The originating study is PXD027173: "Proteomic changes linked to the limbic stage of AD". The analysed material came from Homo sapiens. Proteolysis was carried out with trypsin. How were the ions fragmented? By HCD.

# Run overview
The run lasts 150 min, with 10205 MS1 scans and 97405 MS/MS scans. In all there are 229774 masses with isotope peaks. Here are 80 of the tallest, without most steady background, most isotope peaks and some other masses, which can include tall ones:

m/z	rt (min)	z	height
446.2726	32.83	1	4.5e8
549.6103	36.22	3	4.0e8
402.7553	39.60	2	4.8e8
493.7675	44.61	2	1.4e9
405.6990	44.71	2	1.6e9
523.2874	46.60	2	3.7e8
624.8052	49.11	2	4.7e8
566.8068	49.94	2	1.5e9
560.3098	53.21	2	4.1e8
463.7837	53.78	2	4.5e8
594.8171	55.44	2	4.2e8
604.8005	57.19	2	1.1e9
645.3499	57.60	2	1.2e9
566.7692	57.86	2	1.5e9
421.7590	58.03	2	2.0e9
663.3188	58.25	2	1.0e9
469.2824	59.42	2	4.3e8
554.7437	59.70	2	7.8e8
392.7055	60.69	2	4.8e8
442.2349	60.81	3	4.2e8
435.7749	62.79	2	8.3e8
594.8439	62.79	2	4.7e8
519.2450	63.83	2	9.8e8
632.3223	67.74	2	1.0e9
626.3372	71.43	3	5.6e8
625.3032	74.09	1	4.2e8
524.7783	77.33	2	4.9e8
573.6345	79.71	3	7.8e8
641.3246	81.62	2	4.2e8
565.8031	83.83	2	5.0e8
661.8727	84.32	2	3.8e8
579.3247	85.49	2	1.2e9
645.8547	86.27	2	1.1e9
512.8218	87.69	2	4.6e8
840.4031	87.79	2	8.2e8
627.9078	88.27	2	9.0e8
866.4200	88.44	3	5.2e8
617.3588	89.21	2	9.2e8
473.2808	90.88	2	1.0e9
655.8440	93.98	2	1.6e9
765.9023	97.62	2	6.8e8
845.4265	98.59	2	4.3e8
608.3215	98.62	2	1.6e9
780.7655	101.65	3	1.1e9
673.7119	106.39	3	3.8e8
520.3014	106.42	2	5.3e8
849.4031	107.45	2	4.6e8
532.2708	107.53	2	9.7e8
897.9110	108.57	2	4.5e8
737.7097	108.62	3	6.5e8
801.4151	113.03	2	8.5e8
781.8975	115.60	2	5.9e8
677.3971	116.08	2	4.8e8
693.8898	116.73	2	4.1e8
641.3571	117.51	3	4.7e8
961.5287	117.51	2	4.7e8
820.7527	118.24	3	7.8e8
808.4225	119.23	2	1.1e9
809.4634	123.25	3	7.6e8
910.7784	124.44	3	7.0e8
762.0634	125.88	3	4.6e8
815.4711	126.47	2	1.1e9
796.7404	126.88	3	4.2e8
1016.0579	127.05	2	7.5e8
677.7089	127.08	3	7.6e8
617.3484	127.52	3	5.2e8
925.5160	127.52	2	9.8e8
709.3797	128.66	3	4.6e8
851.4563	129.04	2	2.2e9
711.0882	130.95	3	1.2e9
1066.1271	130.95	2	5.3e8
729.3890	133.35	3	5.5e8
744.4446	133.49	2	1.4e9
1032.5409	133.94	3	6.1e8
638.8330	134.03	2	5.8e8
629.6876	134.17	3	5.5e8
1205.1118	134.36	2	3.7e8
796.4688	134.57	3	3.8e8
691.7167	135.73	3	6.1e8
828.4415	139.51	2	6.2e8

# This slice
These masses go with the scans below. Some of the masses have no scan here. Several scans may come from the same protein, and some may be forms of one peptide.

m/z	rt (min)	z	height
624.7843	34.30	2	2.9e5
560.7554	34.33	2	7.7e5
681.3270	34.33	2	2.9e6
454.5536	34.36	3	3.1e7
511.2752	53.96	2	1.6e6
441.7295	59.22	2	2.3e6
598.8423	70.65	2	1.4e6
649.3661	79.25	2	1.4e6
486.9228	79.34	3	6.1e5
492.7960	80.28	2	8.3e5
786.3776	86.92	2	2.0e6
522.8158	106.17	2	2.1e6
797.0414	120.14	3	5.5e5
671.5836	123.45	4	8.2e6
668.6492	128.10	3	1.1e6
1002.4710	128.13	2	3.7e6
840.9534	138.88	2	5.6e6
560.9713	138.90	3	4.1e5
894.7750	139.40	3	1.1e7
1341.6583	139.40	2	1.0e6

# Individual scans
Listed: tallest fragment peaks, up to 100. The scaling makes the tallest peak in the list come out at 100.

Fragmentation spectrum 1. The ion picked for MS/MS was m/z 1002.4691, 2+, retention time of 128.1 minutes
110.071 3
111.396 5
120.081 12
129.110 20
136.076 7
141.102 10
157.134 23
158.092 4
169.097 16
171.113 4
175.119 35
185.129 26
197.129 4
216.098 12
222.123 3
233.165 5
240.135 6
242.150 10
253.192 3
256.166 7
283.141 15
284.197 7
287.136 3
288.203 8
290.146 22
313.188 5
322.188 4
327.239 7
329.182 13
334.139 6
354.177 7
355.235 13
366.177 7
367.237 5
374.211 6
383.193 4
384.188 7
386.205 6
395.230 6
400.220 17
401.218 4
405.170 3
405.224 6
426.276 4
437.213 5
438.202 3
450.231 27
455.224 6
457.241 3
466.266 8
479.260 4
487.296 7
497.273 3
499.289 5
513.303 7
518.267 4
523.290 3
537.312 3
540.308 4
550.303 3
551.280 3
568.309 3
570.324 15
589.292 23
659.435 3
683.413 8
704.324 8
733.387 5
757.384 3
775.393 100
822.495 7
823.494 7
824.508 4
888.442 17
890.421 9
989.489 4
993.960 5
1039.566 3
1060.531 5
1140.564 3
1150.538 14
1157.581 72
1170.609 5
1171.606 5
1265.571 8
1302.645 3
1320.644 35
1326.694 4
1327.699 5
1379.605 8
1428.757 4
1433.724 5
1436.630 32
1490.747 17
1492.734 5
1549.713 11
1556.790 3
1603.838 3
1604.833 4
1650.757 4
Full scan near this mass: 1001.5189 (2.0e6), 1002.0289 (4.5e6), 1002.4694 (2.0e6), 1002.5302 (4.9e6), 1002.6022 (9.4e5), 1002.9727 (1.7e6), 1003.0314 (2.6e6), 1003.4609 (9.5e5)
Best hit: APANTLGNDFDLADALDDR - 0.99
Peak labels:
- 120.081: immonium F
- 141.102: a2
- 158.092: y1-17
- 169.097: b2
- 175.119: y1
- 222.123: b3-18
- 240.135: b3
- 283.141: internal PAN
- 287.136: internal ANT
- 290.146: y2
- 329.182: internal NTL
- 354.177: b4
- 384.188: internal PANT
- 386.205: internal NTLG
- 400.220: internal ANTL
- 405.170: y3
- 437.213: b5-18
- 438.202: b5-17
- 455.224: b5
- 497.273: internal PANTL
- 550.303: b6-18
- 551.280: b6-17
- 568.309: b6
- 589.292: y5
- 704.324: y6
- 888.442: y8
- 993.960: p-17^2
- 1150.538: y10
- 1265.571: y11
- 1379.605: y12
- 1436.630: y13
- 1549.713: y14
- 1650.757: y15

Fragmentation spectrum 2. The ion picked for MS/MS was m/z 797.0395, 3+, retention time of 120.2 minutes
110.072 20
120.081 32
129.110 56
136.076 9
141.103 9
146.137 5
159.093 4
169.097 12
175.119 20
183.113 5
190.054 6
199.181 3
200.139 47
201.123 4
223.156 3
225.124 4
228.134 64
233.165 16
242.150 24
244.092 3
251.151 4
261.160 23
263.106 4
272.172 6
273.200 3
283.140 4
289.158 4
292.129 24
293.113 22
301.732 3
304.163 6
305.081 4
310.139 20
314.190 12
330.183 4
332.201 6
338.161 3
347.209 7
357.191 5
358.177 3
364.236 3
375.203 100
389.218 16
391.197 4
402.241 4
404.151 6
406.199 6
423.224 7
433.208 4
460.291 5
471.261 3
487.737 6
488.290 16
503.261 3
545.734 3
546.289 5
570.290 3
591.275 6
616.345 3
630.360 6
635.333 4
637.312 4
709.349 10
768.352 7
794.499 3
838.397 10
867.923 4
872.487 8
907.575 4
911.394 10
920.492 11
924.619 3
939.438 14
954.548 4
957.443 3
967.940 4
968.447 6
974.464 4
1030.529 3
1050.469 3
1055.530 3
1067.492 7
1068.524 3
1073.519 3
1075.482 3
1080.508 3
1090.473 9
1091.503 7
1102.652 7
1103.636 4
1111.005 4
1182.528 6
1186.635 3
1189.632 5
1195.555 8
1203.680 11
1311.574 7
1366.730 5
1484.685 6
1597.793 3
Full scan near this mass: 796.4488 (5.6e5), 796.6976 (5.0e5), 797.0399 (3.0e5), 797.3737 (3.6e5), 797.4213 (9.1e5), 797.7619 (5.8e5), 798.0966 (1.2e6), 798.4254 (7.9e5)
Compared with scan 1, this peptide measures about 385.17 Da heavier. Recurring here: that scan's b2 and y1. Moved by the same mass: scan 1's y5 to 974.464 (y8 here).
Best hit: APANTLGNDFDLADALDDRNDR - 0.90
Peak labels:
- 120.081: immonium F
- 141.103: a2
- 169.097: b2
- 175.119: y1
- 338.161: y5^2
- 487.737: y8^2
- 637.312: y11^2
- 768.352: y13^2
- 911.394: y16^2
- 957.443: y8-17
- 967.940: y17^2
- 968.447: y17^2 13C
- 974.464: y8
- 1050.469: b20^2
- 1075.482: y19^2
- 1111.005: y20^2

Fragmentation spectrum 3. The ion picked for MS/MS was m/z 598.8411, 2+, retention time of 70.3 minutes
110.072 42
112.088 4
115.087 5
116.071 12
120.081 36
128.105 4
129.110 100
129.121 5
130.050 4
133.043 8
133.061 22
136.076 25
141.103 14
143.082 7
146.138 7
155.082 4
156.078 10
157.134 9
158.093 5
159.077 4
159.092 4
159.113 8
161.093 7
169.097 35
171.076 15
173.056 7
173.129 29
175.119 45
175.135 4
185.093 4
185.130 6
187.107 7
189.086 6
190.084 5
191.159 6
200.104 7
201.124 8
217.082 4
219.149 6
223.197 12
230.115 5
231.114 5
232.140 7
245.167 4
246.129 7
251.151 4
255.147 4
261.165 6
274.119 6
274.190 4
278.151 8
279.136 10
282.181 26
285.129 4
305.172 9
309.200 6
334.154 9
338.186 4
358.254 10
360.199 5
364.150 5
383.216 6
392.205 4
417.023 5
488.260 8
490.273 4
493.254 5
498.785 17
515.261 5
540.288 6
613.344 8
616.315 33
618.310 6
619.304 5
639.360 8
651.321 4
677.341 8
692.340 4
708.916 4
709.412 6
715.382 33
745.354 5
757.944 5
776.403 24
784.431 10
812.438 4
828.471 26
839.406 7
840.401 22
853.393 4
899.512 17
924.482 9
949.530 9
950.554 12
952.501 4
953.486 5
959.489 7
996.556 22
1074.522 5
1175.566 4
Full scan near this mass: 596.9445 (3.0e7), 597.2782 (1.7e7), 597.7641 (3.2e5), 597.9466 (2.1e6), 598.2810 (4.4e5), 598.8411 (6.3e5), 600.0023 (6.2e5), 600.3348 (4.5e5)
Best hit: SLPALVQQQGR - 0.99
Peak labels:
- 112.088: immonium R-17
- 158.093: y1-17
- 173.129: a2
- 175.119: y1
- 201.124: b2
- 232.140: y2
- 282.181: internal LPA
- 360.199: y3
- 488.260: y4
- 490.273: y9-17^2
- 498.785: y9^2
- 616.315: y5
- 709.412: b7
- 715.382: y6
- 828.471: y7
- 899.512: y8
- 996.556: y9

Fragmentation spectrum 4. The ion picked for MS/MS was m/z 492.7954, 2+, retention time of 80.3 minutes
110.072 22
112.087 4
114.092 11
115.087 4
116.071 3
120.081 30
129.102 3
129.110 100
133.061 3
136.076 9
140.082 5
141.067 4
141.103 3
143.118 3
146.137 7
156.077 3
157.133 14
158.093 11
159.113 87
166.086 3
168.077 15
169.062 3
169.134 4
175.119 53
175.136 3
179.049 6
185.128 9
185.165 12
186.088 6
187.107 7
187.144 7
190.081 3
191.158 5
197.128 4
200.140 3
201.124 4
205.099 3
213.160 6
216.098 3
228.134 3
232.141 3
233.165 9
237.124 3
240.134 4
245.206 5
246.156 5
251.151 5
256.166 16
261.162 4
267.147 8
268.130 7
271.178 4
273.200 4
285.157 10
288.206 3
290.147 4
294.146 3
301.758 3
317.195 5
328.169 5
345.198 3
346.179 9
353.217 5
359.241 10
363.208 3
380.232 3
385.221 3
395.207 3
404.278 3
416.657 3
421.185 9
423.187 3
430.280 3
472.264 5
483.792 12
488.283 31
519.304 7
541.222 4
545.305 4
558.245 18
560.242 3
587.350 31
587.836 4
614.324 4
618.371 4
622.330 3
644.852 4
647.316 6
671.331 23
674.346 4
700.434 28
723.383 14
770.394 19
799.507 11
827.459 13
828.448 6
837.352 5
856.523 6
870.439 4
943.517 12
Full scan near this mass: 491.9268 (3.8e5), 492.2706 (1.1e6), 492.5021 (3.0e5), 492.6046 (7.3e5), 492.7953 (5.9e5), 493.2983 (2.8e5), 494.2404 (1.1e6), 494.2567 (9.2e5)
Best hit: QGVLVELAR - 0.99
Peak labels:
- 112.087: immonium R-17
- 158.093: a2
- 168.077: b2-18
- 169.062: b2-17
- 175.119: y1
- 186.088: b2
- 246.156: y2
- 267.147: b3-18
- 268.130: b3-17
- 285.157: b3
- 359.241: y3
- 380.232: b4-18
- 483.792: p-18^2
- 488.283: y4
- 587.350: y5
- 700.434: y6
- 799.507: y7
- 856.523: y8

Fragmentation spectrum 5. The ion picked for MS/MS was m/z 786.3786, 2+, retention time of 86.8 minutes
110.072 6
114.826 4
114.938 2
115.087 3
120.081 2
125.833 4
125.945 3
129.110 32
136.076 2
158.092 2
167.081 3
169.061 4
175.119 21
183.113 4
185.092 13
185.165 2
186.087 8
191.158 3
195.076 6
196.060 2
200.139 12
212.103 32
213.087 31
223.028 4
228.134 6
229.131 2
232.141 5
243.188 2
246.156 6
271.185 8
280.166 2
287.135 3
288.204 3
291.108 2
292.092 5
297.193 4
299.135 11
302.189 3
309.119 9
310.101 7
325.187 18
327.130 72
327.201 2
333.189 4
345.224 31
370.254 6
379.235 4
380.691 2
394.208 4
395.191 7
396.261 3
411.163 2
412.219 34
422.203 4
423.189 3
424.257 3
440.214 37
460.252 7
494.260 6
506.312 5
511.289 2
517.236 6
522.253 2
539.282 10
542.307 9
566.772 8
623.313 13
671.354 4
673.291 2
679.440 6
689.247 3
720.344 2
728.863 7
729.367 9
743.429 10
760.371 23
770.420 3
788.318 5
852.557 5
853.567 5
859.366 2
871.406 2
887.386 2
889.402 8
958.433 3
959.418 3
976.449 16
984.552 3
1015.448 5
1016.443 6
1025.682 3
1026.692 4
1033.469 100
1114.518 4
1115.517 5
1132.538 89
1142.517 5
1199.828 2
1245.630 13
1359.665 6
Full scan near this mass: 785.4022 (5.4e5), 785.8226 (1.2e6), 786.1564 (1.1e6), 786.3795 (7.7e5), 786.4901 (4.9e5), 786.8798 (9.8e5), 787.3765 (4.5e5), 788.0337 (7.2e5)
Best hit: DPNIVGSEHYDVAR - 0.99
Peak labels:
- 110.072: immonium H
- 136.076: immonium Y
- 158.092: y1-17
- 175.119: y1
- 185.092: a2
- 195.076: b2-18
- 200.139: internal NI-28
- 212.103: internal PN
- 213.087: b2
- 228.134: internal NI
- 229.131: y2-17
- 246.156: y2
- 299.135: a3
- 309.119: b3-18
- 310.101: b3-17
- 325.187: internal PNI
- 327.130: b3
- 327.201: internal NIV
- 345.224: y3
- 411.163: internal GSEH
- 412.219: a4
- 422.203: b4-18
- 423.189: b4-17
- 424.257: internal PNIV
- 440.214: b4
- 460.252: y4
- 511.289: a5
- 517.236: y9^2
- 522.253: b5-17
- 539.282: b5
- 566.772: y10^2
- 623.313: y5
- 720.344: y13-17^2
- 728.863: y13^2
- 729.367: y13^2 13C
- 760.371: y6
- 871.406: y7-18
- 958.433: y8-18
- 959.418: y8-17
- 976.449: y8
- 1016.443: y9-17
- 1033.469: y9
- 1114.518: y10-18
- 1115.517: y10-17
- 1132.538: y10
- 1245.630: y11
- 1359.665: y12

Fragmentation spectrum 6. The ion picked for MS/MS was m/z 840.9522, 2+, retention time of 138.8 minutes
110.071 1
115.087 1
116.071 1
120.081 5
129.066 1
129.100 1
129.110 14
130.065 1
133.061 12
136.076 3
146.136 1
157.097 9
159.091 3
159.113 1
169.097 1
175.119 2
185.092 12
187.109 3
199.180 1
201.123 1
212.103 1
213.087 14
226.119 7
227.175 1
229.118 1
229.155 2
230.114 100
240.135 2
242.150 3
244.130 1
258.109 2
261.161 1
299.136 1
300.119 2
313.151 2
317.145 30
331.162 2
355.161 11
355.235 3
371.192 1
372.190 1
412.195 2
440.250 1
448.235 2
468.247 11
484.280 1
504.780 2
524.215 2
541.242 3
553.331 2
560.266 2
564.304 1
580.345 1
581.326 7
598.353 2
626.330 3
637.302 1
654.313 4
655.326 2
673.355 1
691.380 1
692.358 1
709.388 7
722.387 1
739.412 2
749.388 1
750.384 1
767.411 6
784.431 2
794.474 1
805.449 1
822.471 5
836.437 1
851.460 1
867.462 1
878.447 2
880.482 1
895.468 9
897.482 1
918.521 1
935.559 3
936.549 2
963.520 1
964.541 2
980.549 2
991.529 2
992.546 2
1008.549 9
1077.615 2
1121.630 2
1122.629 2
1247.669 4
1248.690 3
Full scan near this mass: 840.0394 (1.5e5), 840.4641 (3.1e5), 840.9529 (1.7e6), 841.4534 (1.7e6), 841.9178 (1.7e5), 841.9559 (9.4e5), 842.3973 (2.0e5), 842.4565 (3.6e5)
Best hit: WPQELLQLLGSVSPN - 0.99
Peak labels:
- 133.061: y1
- 157.097: internal SP-28
- 159.091: immonium W
- 159.113: internal SV-28
- 169.097: internal SV-18
- 185.092: internal SP
- 187.109: internal SV
- 199.180: internal LL-28
- 212.103: y2-18
- 213.087: y2-17
- 226.119: internal PQ
- 227.175: internal LL
- 230.114: y2
- 242.150: internal LQ
- 244.130: internal GSV
- 258.109: internal QE
- 299.136: y3-18
- 300.119: y3-17
- 317.145: y3
- 331.162: internal GSVS
- 355.161: internal PQE
- 355.235: internal LLQ
- 371.192: internal QEL
- 412.195: b3
- 468.247: internal PQEL
- 484.280: internal QELL
- 524.215: b4-17
- 541.242: b4
- 560.266: y6
- 581.326: internal PQELL
- 637.302: b5-17
- 673.355: y7
- 709.388: internal PQELLQ
- 739.412: a6
- 749.388: b6-18
- 750.384: b6-17
- 767.411: b6
- 878.447: b7-17
- 895.468: b7
- 991.529: b8-17
- 1008.549: b8
- 1121.630: b9
- 1122.629: b9 13C
- 1247.669: b11-18

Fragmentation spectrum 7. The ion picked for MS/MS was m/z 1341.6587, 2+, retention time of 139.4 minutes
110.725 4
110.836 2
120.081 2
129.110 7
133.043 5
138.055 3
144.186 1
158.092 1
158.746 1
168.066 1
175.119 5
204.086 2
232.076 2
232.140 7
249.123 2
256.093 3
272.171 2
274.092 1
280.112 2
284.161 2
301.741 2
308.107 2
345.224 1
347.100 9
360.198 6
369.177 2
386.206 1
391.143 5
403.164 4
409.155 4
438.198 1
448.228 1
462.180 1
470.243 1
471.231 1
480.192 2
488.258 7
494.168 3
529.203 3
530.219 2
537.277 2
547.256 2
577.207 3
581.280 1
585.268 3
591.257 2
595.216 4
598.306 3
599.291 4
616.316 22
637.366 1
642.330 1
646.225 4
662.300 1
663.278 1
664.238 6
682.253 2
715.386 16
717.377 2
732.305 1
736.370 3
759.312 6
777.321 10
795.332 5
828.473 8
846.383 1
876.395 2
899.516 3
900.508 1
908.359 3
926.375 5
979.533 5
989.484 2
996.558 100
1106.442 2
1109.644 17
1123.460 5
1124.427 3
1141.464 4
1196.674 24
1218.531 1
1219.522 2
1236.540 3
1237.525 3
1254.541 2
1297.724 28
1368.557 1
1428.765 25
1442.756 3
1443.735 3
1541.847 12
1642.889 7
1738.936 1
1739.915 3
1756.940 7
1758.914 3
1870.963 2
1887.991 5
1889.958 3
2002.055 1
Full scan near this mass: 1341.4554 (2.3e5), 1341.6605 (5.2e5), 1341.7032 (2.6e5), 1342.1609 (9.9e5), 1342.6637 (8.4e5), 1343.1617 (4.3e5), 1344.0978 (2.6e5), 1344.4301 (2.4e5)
Compared with scan 3, the neutral mass is about 1485.64 Da heavier. Shared peaks include that scan's y2, y3, y4, y5, y6, y7, y8 and y9.
Best hit: DAC[Carbamidomethyl]FTSLMNTLMTSLPALVQQQGR - 0.99
Peak labels:
- 120.081: immonium F
- 133.043: immonium C(cam)
- 158.092: y1-17
- 175.119: y1
- 232.076: internal AC[Carbamidomethyl]
- 232.140: y2
- 249.123: internal FT
- 280.112: internal C[Carbamidomethyl]F-28
- 308.107: internal C[Carbamidomethyl]F
- 347.100: b3
- 360.198: y3
- 391.143: internal C[Carbamidomethyl]FT-18
- 409.155: internal C[Carbamidomethyl]FT
- 470.243: y4-18
- 471.231: y4-17
- 480.192: internal AC[Carbamidomethyl]FT
- 488.258: y4
- 494.168: b4
- 577.207: b5-18
- 595.216: b5
- 599.291: y5-17
- 616.316: y5
- 637.366: internal PALVQQ
- 664.238: b6-18
- 682.253: b6
- 715.386: y6
- 777.321: b7-18
- 795.332: b7
- 828.473: y7
- 899.516: y8
- 908.359: b8-18
- 926.375: b8
- 979.533: y9-17
- 996.558: y9
- 1109.644: y10
- 1123.460: b10-18
- 1124.427: b10-17
- 1141.464: b10
- 1196.674: y11
- 1236.540: b11-18
- 1237.525: b11-17
- 1254.541: b11
- 1297.724: y12
- 1368.557: b12-17
- 1428.765: y13
- 1541.847: y14
- 1642.889: y15
- 1738.936: y16-18
- 1739.915: y16-17
- 1756.940: y16
- 1870.963: y17-17
- 1887.991: y17

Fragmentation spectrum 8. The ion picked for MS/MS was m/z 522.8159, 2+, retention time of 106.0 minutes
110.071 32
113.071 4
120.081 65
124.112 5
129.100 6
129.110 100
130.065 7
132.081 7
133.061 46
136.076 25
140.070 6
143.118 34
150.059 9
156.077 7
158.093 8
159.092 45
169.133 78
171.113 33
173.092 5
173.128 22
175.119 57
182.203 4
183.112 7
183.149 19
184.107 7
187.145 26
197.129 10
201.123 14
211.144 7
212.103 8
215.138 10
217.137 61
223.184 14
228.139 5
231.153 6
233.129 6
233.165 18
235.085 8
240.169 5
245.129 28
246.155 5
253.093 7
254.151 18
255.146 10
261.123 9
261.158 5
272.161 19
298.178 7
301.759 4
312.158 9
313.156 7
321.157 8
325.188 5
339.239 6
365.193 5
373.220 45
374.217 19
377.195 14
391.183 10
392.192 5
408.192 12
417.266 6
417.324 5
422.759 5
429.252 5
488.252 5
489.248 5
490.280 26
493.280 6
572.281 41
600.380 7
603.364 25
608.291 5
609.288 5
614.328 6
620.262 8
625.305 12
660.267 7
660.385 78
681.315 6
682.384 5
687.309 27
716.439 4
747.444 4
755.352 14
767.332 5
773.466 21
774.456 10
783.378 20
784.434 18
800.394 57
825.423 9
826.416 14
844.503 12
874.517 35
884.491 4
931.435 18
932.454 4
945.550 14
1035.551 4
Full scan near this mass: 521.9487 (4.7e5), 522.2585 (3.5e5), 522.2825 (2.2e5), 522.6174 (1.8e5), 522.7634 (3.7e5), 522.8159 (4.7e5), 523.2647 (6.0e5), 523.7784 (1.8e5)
Best hit: VATLGLLMAR - 0.99
Peak labels:
- 143.118: a2
- 158.093: y1-17
- 171.113: b2
- 175.119: y1
- 246.155: y2
- 254.151: b3-18
- 272.161: b3
- 377.195: y3
- 429.252: y8-17^2
- 490.280: y4
- 603.364: y5
- 660.385: y6
- 773.466: y7
- 874.517: y8
- 945.550: y9

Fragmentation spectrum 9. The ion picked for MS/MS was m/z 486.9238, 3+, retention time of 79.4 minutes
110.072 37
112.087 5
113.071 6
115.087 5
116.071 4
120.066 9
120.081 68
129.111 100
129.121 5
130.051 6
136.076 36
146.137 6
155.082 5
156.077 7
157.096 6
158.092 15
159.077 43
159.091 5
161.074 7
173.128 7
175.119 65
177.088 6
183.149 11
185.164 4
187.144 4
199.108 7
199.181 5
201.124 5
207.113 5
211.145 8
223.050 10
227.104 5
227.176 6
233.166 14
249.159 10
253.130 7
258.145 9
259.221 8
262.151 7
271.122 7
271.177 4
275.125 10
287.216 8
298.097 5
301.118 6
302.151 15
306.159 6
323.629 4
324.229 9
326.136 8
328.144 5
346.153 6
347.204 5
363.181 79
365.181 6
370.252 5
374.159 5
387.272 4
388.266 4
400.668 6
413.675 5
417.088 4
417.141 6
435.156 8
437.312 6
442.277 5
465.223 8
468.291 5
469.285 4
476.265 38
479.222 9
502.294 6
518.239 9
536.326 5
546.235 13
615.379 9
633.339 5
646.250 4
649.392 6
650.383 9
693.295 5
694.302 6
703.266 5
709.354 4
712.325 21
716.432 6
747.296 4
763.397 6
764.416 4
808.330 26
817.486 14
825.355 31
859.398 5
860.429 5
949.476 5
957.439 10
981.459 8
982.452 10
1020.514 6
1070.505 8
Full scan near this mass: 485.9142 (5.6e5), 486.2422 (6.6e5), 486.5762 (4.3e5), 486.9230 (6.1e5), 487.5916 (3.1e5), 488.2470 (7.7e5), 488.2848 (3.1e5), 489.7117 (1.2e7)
Best hit: HHC[Carbamidomethyl]PNTPIILVGT - 0.99
Peak labels:
- 110.072: immonium H
- 120.066: y1
- 159.077: y2-18
- 177.088: y2
- 258.145: y3-18
- 275.125: b2
- 323.629: b5^2
- 374.159: b6^2
- 413.675: b7-18^2
- 417.141: b3-18
- 435.156: b3
- 479.222: b8^2
- 633.339: b11-17^2
- 646.250: b5
- 747.296: b6
- 957.439: b8
- 1070.505: b9

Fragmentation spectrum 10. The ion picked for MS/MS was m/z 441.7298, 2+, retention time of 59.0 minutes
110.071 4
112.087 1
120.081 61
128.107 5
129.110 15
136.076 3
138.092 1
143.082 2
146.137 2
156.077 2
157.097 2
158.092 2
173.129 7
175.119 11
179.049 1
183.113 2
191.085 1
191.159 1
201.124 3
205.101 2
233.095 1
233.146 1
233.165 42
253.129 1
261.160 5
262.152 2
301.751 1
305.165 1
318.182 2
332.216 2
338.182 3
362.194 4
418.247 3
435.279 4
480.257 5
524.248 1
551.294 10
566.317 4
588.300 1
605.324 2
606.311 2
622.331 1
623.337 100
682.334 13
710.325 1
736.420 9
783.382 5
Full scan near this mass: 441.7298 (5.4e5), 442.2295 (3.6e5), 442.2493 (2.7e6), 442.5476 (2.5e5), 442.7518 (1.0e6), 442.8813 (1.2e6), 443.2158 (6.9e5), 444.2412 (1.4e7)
Best hit: VTMASAFR - 0.99
Peak labels:
- 112.087: immonium R-17
- 120.081: immonium F
- 158.092: y1-17
- 173.129: a2
- 175.119: y1
- 183.113: b2-18
- 201.124: b2
- 305.165: y2-17
- 480.257: y4
- 551.294: y5
- 682.334: y6
- 783.382: y7

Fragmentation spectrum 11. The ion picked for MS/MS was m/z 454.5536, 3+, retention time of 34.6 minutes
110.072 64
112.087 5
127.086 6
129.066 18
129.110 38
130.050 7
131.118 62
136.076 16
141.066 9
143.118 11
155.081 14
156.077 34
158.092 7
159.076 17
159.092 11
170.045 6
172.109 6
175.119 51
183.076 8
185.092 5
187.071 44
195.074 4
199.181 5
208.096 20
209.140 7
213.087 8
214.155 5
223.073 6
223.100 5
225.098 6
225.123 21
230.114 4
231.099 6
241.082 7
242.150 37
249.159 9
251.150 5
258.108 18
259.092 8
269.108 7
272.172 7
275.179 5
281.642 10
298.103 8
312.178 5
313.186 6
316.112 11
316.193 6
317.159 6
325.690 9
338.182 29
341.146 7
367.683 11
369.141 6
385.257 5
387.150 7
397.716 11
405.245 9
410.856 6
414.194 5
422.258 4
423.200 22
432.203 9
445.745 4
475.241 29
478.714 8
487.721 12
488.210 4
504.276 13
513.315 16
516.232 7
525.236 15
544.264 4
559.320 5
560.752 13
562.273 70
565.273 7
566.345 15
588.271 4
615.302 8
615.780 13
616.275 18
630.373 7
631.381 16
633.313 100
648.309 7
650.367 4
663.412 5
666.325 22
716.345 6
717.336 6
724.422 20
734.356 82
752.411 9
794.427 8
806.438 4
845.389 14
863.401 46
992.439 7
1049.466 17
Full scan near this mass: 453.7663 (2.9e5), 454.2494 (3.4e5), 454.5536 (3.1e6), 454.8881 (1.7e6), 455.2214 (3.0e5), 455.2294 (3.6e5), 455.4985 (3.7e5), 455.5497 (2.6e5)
Best hit: LQAGEETASHYR - 0.99
Peak labels:
- 110.072: immonium H
- 112.087: immonium R-17
- 129.066: internal AG
- 136.076: immonium Y
- 141.066: internal AS-18
- 158.092: y1-17
- 159.076: internal AS
- 175.119: y1
- 187.071: internal GE
- 213.087: internal ET-18
- 214.155: a2
- 225.098: internal SH
- 225.123: b2-17
- 231.099: internal ET
- 241.082: internal EE-18
- 242.150: b2
- 258.108: internal AGE
- 259.092: internal EE
- 281.642: y4^2
- 298.103: internal GEE-18
- 313.186: b3
- 316.112: internal GEE
- 317.159: y5^2
- 338.182: y2
- 367.683: y6^2
- 387.150: internal AGEE
- 423.200: y7-18^2
- 432.203: y7^2
- 475.241: y3
- 487.721: y8-18^2
- 488.210: y8-17^2
- 516.232: y9-18^2
- 525.236: y9^2
- 544.264: y4-18
- 560.752: y10^2
- 562.273: y4
- 615.302: y5-18
- 615.780: y11-18^2
- 633.313: y5
- 716.345: y6-18
- 717.336: y6-17
- 734.356: y6
- 845.389: y7-18
- 863.401: y7
- 992.439: y8
- 1049.466: y9

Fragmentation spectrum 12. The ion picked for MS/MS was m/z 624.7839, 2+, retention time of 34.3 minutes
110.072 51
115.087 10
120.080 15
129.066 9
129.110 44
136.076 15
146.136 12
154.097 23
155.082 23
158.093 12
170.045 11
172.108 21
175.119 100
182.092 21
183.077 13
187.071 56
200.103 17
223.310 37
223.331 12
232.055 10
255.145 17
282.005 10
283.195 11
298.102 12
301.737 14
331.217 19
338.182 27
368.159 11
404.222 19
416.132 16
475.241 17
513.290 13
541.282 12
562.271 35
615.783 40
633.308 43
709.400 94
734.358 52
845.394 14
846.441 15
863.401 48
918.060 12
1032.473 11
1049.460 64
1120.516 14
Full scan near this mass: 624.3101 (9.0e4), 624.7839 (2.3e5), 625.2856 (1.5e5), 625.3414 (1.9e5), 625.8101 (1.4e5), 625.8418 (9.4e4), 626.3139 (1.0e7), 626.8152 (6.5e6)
Against scan 11, the neutral mass is about 113.09 Da lighter. The peaks in common include scan 11's y1, y2, y3, y4, y5, y6, y7 and y9. Moved by the same mass: that scan's b3 to 200.103 (b2 here).
Best hit: QAGEETASHYR - 0.99
Peak labels:
- 110.072: immonium H
- 129.066: internal AG
- 136.076: immonium Y
- 158.093: y1-17
- 172.108: a2
- 175.119: y1
- 182.092: b2-18
- 183.077: b2-17
- 187.071: internal GE
- 200.103: b2
- 338.182: y2
- 368.159: b4-18
- 475.241: y3
- 562.271: y4
- 615.783: p-18^2
- 633.308: y5
- 734.358: y6
- 845.394: y7-18
- 863.401: y7
- 1049.460: y9

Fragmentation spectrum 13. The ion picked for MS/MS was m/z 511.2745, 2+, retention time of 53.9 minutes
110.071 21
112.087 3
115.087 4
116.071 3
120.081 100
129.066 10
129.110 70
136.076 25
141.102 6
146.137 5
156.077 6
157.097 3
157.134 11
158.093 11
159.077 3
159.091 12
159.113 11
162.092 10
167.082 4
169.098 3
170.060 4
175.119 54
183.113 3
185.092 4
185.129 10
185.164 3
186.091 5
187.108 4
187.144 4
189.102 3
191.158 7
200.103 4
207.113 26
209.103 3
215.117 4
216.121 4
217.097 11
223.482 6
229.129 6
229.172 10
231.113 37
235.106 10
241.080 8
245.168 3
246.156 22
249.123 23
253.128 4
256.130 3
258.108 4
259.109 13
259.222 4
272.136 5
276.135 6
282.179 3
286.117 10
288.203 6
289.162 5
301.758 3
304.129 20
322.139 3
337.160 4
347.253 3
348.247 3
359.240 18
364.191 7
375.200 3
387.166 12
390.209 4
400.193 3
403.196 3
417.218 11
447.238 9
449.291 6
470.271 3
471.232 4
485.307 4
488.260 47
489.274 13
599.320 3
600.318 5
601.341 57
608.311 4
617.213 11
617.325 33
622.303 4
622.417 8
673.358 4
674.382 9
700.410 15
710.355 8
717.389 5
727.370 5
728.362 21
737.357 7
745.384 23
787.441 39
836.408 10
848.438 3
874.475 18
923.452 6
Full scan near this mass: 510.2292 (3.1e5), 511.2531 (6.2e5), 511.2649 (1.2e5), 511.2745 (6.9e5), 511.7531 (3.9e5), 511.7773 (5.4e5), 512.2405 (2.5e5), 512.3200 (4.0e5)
Best hit: FSSVLAQNR - 0.99
Peak labels:
- 112.087: immonium R-17
- 120.081: immonium F
- 158.093: y1-17
- 175.119: y1
- 207.113: a2
- 217.097: b2-18
- 235.106: b2
- 272.136: y2-17
- 289.162: y2
- 304.129: b3-18
- 322.139: b3
- 400.193: y3-17
- 403.196: b4-18
- 417.218: y3
- 471.232: y4-17
- 488.260: y4
- 601.341: y5
- 700.410: y6
- 787.441: y7
- 874.475: y8

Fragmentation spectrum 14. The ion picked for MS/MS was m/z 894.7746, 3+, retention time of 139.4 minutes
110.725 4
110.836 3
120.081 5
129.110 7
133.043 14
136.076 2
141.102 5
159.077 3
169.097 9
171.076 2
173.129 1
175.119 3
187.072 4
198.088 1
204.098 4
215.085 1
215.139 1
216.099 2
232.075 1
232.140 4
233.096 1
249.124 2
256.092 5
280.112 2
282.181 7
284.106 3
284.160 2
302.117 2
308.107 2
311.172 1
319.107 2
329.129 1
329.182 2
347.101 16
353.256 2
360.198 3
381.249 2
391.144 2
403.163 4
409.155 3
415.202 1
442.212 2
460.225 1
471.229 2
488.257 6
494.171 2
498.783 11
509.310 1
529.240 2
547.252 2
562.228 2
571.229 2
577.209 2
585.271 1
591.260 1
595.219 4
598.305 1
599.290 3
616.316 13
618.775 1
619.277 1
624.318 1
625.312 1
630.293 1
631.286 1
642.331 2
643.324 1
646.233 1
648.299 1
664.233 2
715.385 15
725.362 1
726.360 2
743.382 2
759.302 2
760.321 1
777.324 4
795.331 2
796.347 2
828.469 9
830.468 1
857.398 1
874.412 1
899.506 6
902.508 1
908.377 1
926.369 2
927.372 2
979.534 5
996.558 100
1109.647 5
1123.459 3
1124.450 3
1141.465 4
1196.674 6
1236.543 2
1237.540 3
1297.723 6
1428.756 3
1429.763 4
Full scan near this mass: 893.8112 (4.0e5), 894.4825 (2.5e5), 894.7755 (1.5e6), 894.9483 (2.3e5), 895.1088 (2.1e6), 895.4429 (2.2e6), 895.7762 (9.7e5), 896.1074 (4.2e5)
Same neutral mass as scan 7, in a different charge state and at about the same time. The peaks in common include that scan's y6, y7, y8, y9, y10, y11, y12 and y13.
Best hit: DAC[Carbamidomethyl]FTSLMNTLMTSLPALVQQQGR - 0.99
Peak labels:
- 120.081: immonium F
- 133.043: immonium C(cam)
- 141.102: internal PA-28
- 159.077: a2
- 169.097: internal PA
- 175.119: y1
- 187.072: b2
- 198.088: internal NT-18
- 215.085: internal MT-18
- 215.139: internal TL
- 216.099: internal NT
- 232.075: internal AC[Carbamidomethyl]
- 232.140: y2
- 233.096: internal MT
- 249.124: internal FT
- 280.112: internal C[Carbamidomethyl]F-28
- 282.181: internal LPA
- 308.107: internal C[Carbamidomethyl]F
- 311.172: internal NTL-18
- 319.107: a3
- 329.182: internal NTL
- 347.101: b3
- 360.198: y3
- 381.249: internal PALV
- 391.144: internal C[Carbamidomethyl]FT-18
- 409.155: internal C[Carbamidomethyl]FT
- 460.225: internal LMNT
- 471.229: y4-17
- 488.257: y4
- 494.171: b4
- 498.783: y9^2
- 509.310: internal PALVQ
- 577.209: b5-18
- 595.219: b5
- 599.290: y5-17
- 616.316: y5
- 664.233: b6-18
- 715.385: y6
- 777.324: b7-18
- 795.331: b7
- 828.469: y7
- 899.506: y8
- 926.369: b8
- 927.372: b8 13C
- 979.534: y9-17
- 996.558: y9
- 1109.647: y10
- 1123.459: b10-18
- 1141.465: b10
- 1196.674: y11
- 1236.543: b11-18
- 1297.723: y12
- 1428.756: y13
- 1429.763: y13 13C

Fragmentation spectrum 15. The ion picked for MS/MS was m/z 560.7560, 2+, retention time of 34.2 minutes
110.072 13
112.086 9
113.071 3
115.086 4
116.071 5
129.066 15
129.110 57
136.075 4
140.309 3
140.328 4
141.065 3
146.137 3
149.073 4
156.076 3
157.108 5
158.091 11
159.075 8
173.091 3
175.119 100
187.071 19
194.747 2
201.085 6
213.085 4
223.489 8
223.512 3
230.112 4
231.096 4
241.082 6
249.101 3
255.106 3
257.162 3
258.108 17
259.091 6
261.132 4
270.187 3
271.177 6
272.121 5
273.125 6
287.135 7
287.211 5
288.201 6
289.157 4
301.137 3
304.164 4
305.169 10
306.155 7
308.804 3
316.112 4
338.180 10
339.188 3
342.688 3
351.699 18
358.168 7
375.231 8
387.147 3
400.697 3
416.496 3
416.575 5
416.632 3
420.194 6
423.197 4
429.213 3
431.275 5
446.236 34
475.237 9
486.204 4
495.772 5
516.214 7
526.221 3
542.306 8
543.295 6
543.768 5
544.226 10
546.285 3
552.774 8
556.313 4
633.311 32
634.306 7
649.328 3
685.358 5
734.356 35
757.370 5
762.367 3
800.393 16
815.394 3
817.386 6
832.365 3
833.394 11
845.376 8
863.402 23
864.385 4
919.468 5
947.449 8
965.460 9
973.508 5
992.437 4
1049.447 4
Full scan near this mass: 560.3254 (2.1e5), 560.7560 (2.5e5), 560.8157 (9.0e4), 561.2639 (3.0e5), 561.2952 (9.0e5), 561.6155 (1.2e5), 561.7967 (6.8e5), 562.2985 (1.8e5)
Compared with scan 12, this peptide measures about 128.06 Da lighter. The two peak together, so the shorter may have broken off the longer in the ion source. The peaks in common include scan 12's y1, y2, y3, y5, y6, y7 and y9.
Best hit: AGEETASHYR - 0.99
Peak labels:
- 110.072: immonium H
- 112.086: immonium R-17
- 129.066: b2
- 136.075: immonium Y
- 157.108: y1-18
- 158.091: y1-17
- 175.119: y1
- 230.112: a3
- 258.108: b3
- 316.112: internal GEE
- 338.180: y2
- 387.147: b4
- 423.197: y7-18^2
- 475.237: y3
- 633.311: y5
- 734.356: y6
- 845.376: y7-18
- 863.402: y7
- 992.437: y8
- 1049.447: y9

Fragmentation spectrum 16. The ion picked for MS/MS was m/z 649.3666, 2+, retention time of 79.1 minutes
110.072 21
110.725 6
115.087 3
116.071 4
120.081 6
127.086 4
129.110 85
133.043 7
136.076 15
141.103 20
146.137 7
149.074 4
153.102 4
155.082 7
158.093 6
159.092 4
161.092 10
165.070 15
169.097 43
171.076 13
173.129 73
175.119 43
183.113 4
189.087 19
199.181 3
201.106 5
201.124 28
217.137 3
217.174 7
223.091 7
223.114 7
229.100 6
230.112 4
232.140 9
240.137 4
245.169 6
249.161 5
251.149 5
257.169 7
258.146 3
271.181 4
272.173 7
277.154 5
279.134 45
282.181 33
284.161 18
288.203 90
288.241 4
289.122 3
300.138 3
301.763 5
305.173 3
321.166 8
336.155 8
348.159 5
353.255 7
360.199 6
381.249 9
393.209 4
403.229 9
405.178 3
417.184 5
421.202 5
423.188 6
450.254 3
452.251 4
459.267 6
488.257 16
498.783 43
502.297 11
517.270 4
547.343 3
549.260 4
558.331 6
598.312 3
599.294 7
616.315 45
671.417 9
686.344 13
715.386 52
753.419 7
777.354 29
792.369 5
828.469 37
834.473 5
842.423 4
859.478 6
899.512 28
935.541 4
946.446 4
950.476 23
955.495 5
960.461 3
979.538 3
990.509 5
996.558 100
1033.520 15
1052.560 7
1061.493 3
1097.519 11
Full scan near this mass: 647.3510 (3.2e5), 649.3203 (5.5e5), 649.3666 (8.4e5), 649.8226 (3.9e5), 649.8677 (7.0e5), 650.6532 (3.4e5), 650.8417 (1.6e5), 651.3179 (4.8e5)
Relative to scan 3, this peptide measures about 101.05 Da heavier. The peaks in common include scan 3's y3, y4, y5, y6, y7, y8, y9 and y9^2.
Best hit: TSLPALVQQQGR - 0.99
Peak labels:
- 158.093: y1-17
- 161.092: a2
- 171.076: b2-18
- 175.119: y1
- 189.087: b2
- 232.140: y2
- 282.181: internal LPA
- 284.161: b3-18
- 360.199: y3
- 381.249: internal PALV
- 450.254: y8^2
- 452.251: b5-18
- 488.257: y4
- 498.783: y9^2
- 599.294: y5-17
- 616.315: y5
- 715.386: y6
- 828.469: y7
- 899.512: y8
- 979.538: y9-17
- 996.558: y9

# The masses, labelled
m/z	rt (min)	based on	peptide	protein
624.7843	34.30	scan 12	QAGEETASHYR	NCDN
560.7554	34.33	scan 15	AGEETASHYR	NCDN
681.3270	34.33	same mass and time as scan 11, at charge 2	LQAGEETASHYR	NCDN
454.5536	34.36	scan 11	LQAGEETASHYR	NCDN
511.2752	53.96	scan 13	FSSVLAQNR	RNH1
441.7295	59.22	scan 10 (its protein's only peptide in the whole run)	VTMASAFR	FSD1L (rests on one peptide)
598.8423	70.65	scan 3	SLPALVQQQGR	NCDN
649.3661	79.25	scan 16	TSLPALVQQQGR	NCDN
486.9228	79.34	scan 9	HHC[Carbamidomethyl]PNTPIILVGT	RAC1
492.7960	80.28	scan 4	QGVLVELAR	NCDN
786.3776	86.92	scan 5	DPNIVGSEHYDVAR	ATP5F1B
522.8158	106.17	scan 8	VATLGLLMAR	NCDN
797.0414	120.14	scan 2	APANTLGNDFDLADALDDRNDR	CD99L2
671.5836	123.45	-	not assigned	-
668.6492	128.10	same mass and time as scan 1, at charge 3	APANTLGNDFDLADALDDR	CD99L2
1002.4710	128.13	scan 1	APANTLGNDFDLADALDDR	CD99L2
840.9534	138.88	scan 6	WPQELLQLLGSVSPN	NCDN
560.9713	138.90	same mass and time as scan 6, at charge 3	WPQELLQLLGSVSPN	NCDN
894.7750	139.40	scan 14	DAC[Carbamidomethyl]FTSLMNTLMTSLPALVQQQGR	NCDN
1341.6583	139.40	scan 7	DAC[Carbamidomethyl]FTSLMNTLMTSLPALVQQQGR	NCDN

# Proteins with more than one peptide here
- Scans 1 and 2: 2 peptides of CD99 antigen-like protein 2 (CD99L2, Q8TCZ2). These scans cover residues 110-131 of its 262 residues.
- Scans 3, 4, 6, 7, 8, 11, 12, 14, 15 and 16: 9 peptides of Neurochondrin (NCDN, Q9UBB6). These scans cover residues 539-562, 569-578, 663-677, 688-696 and 707-718 of its 729 residues.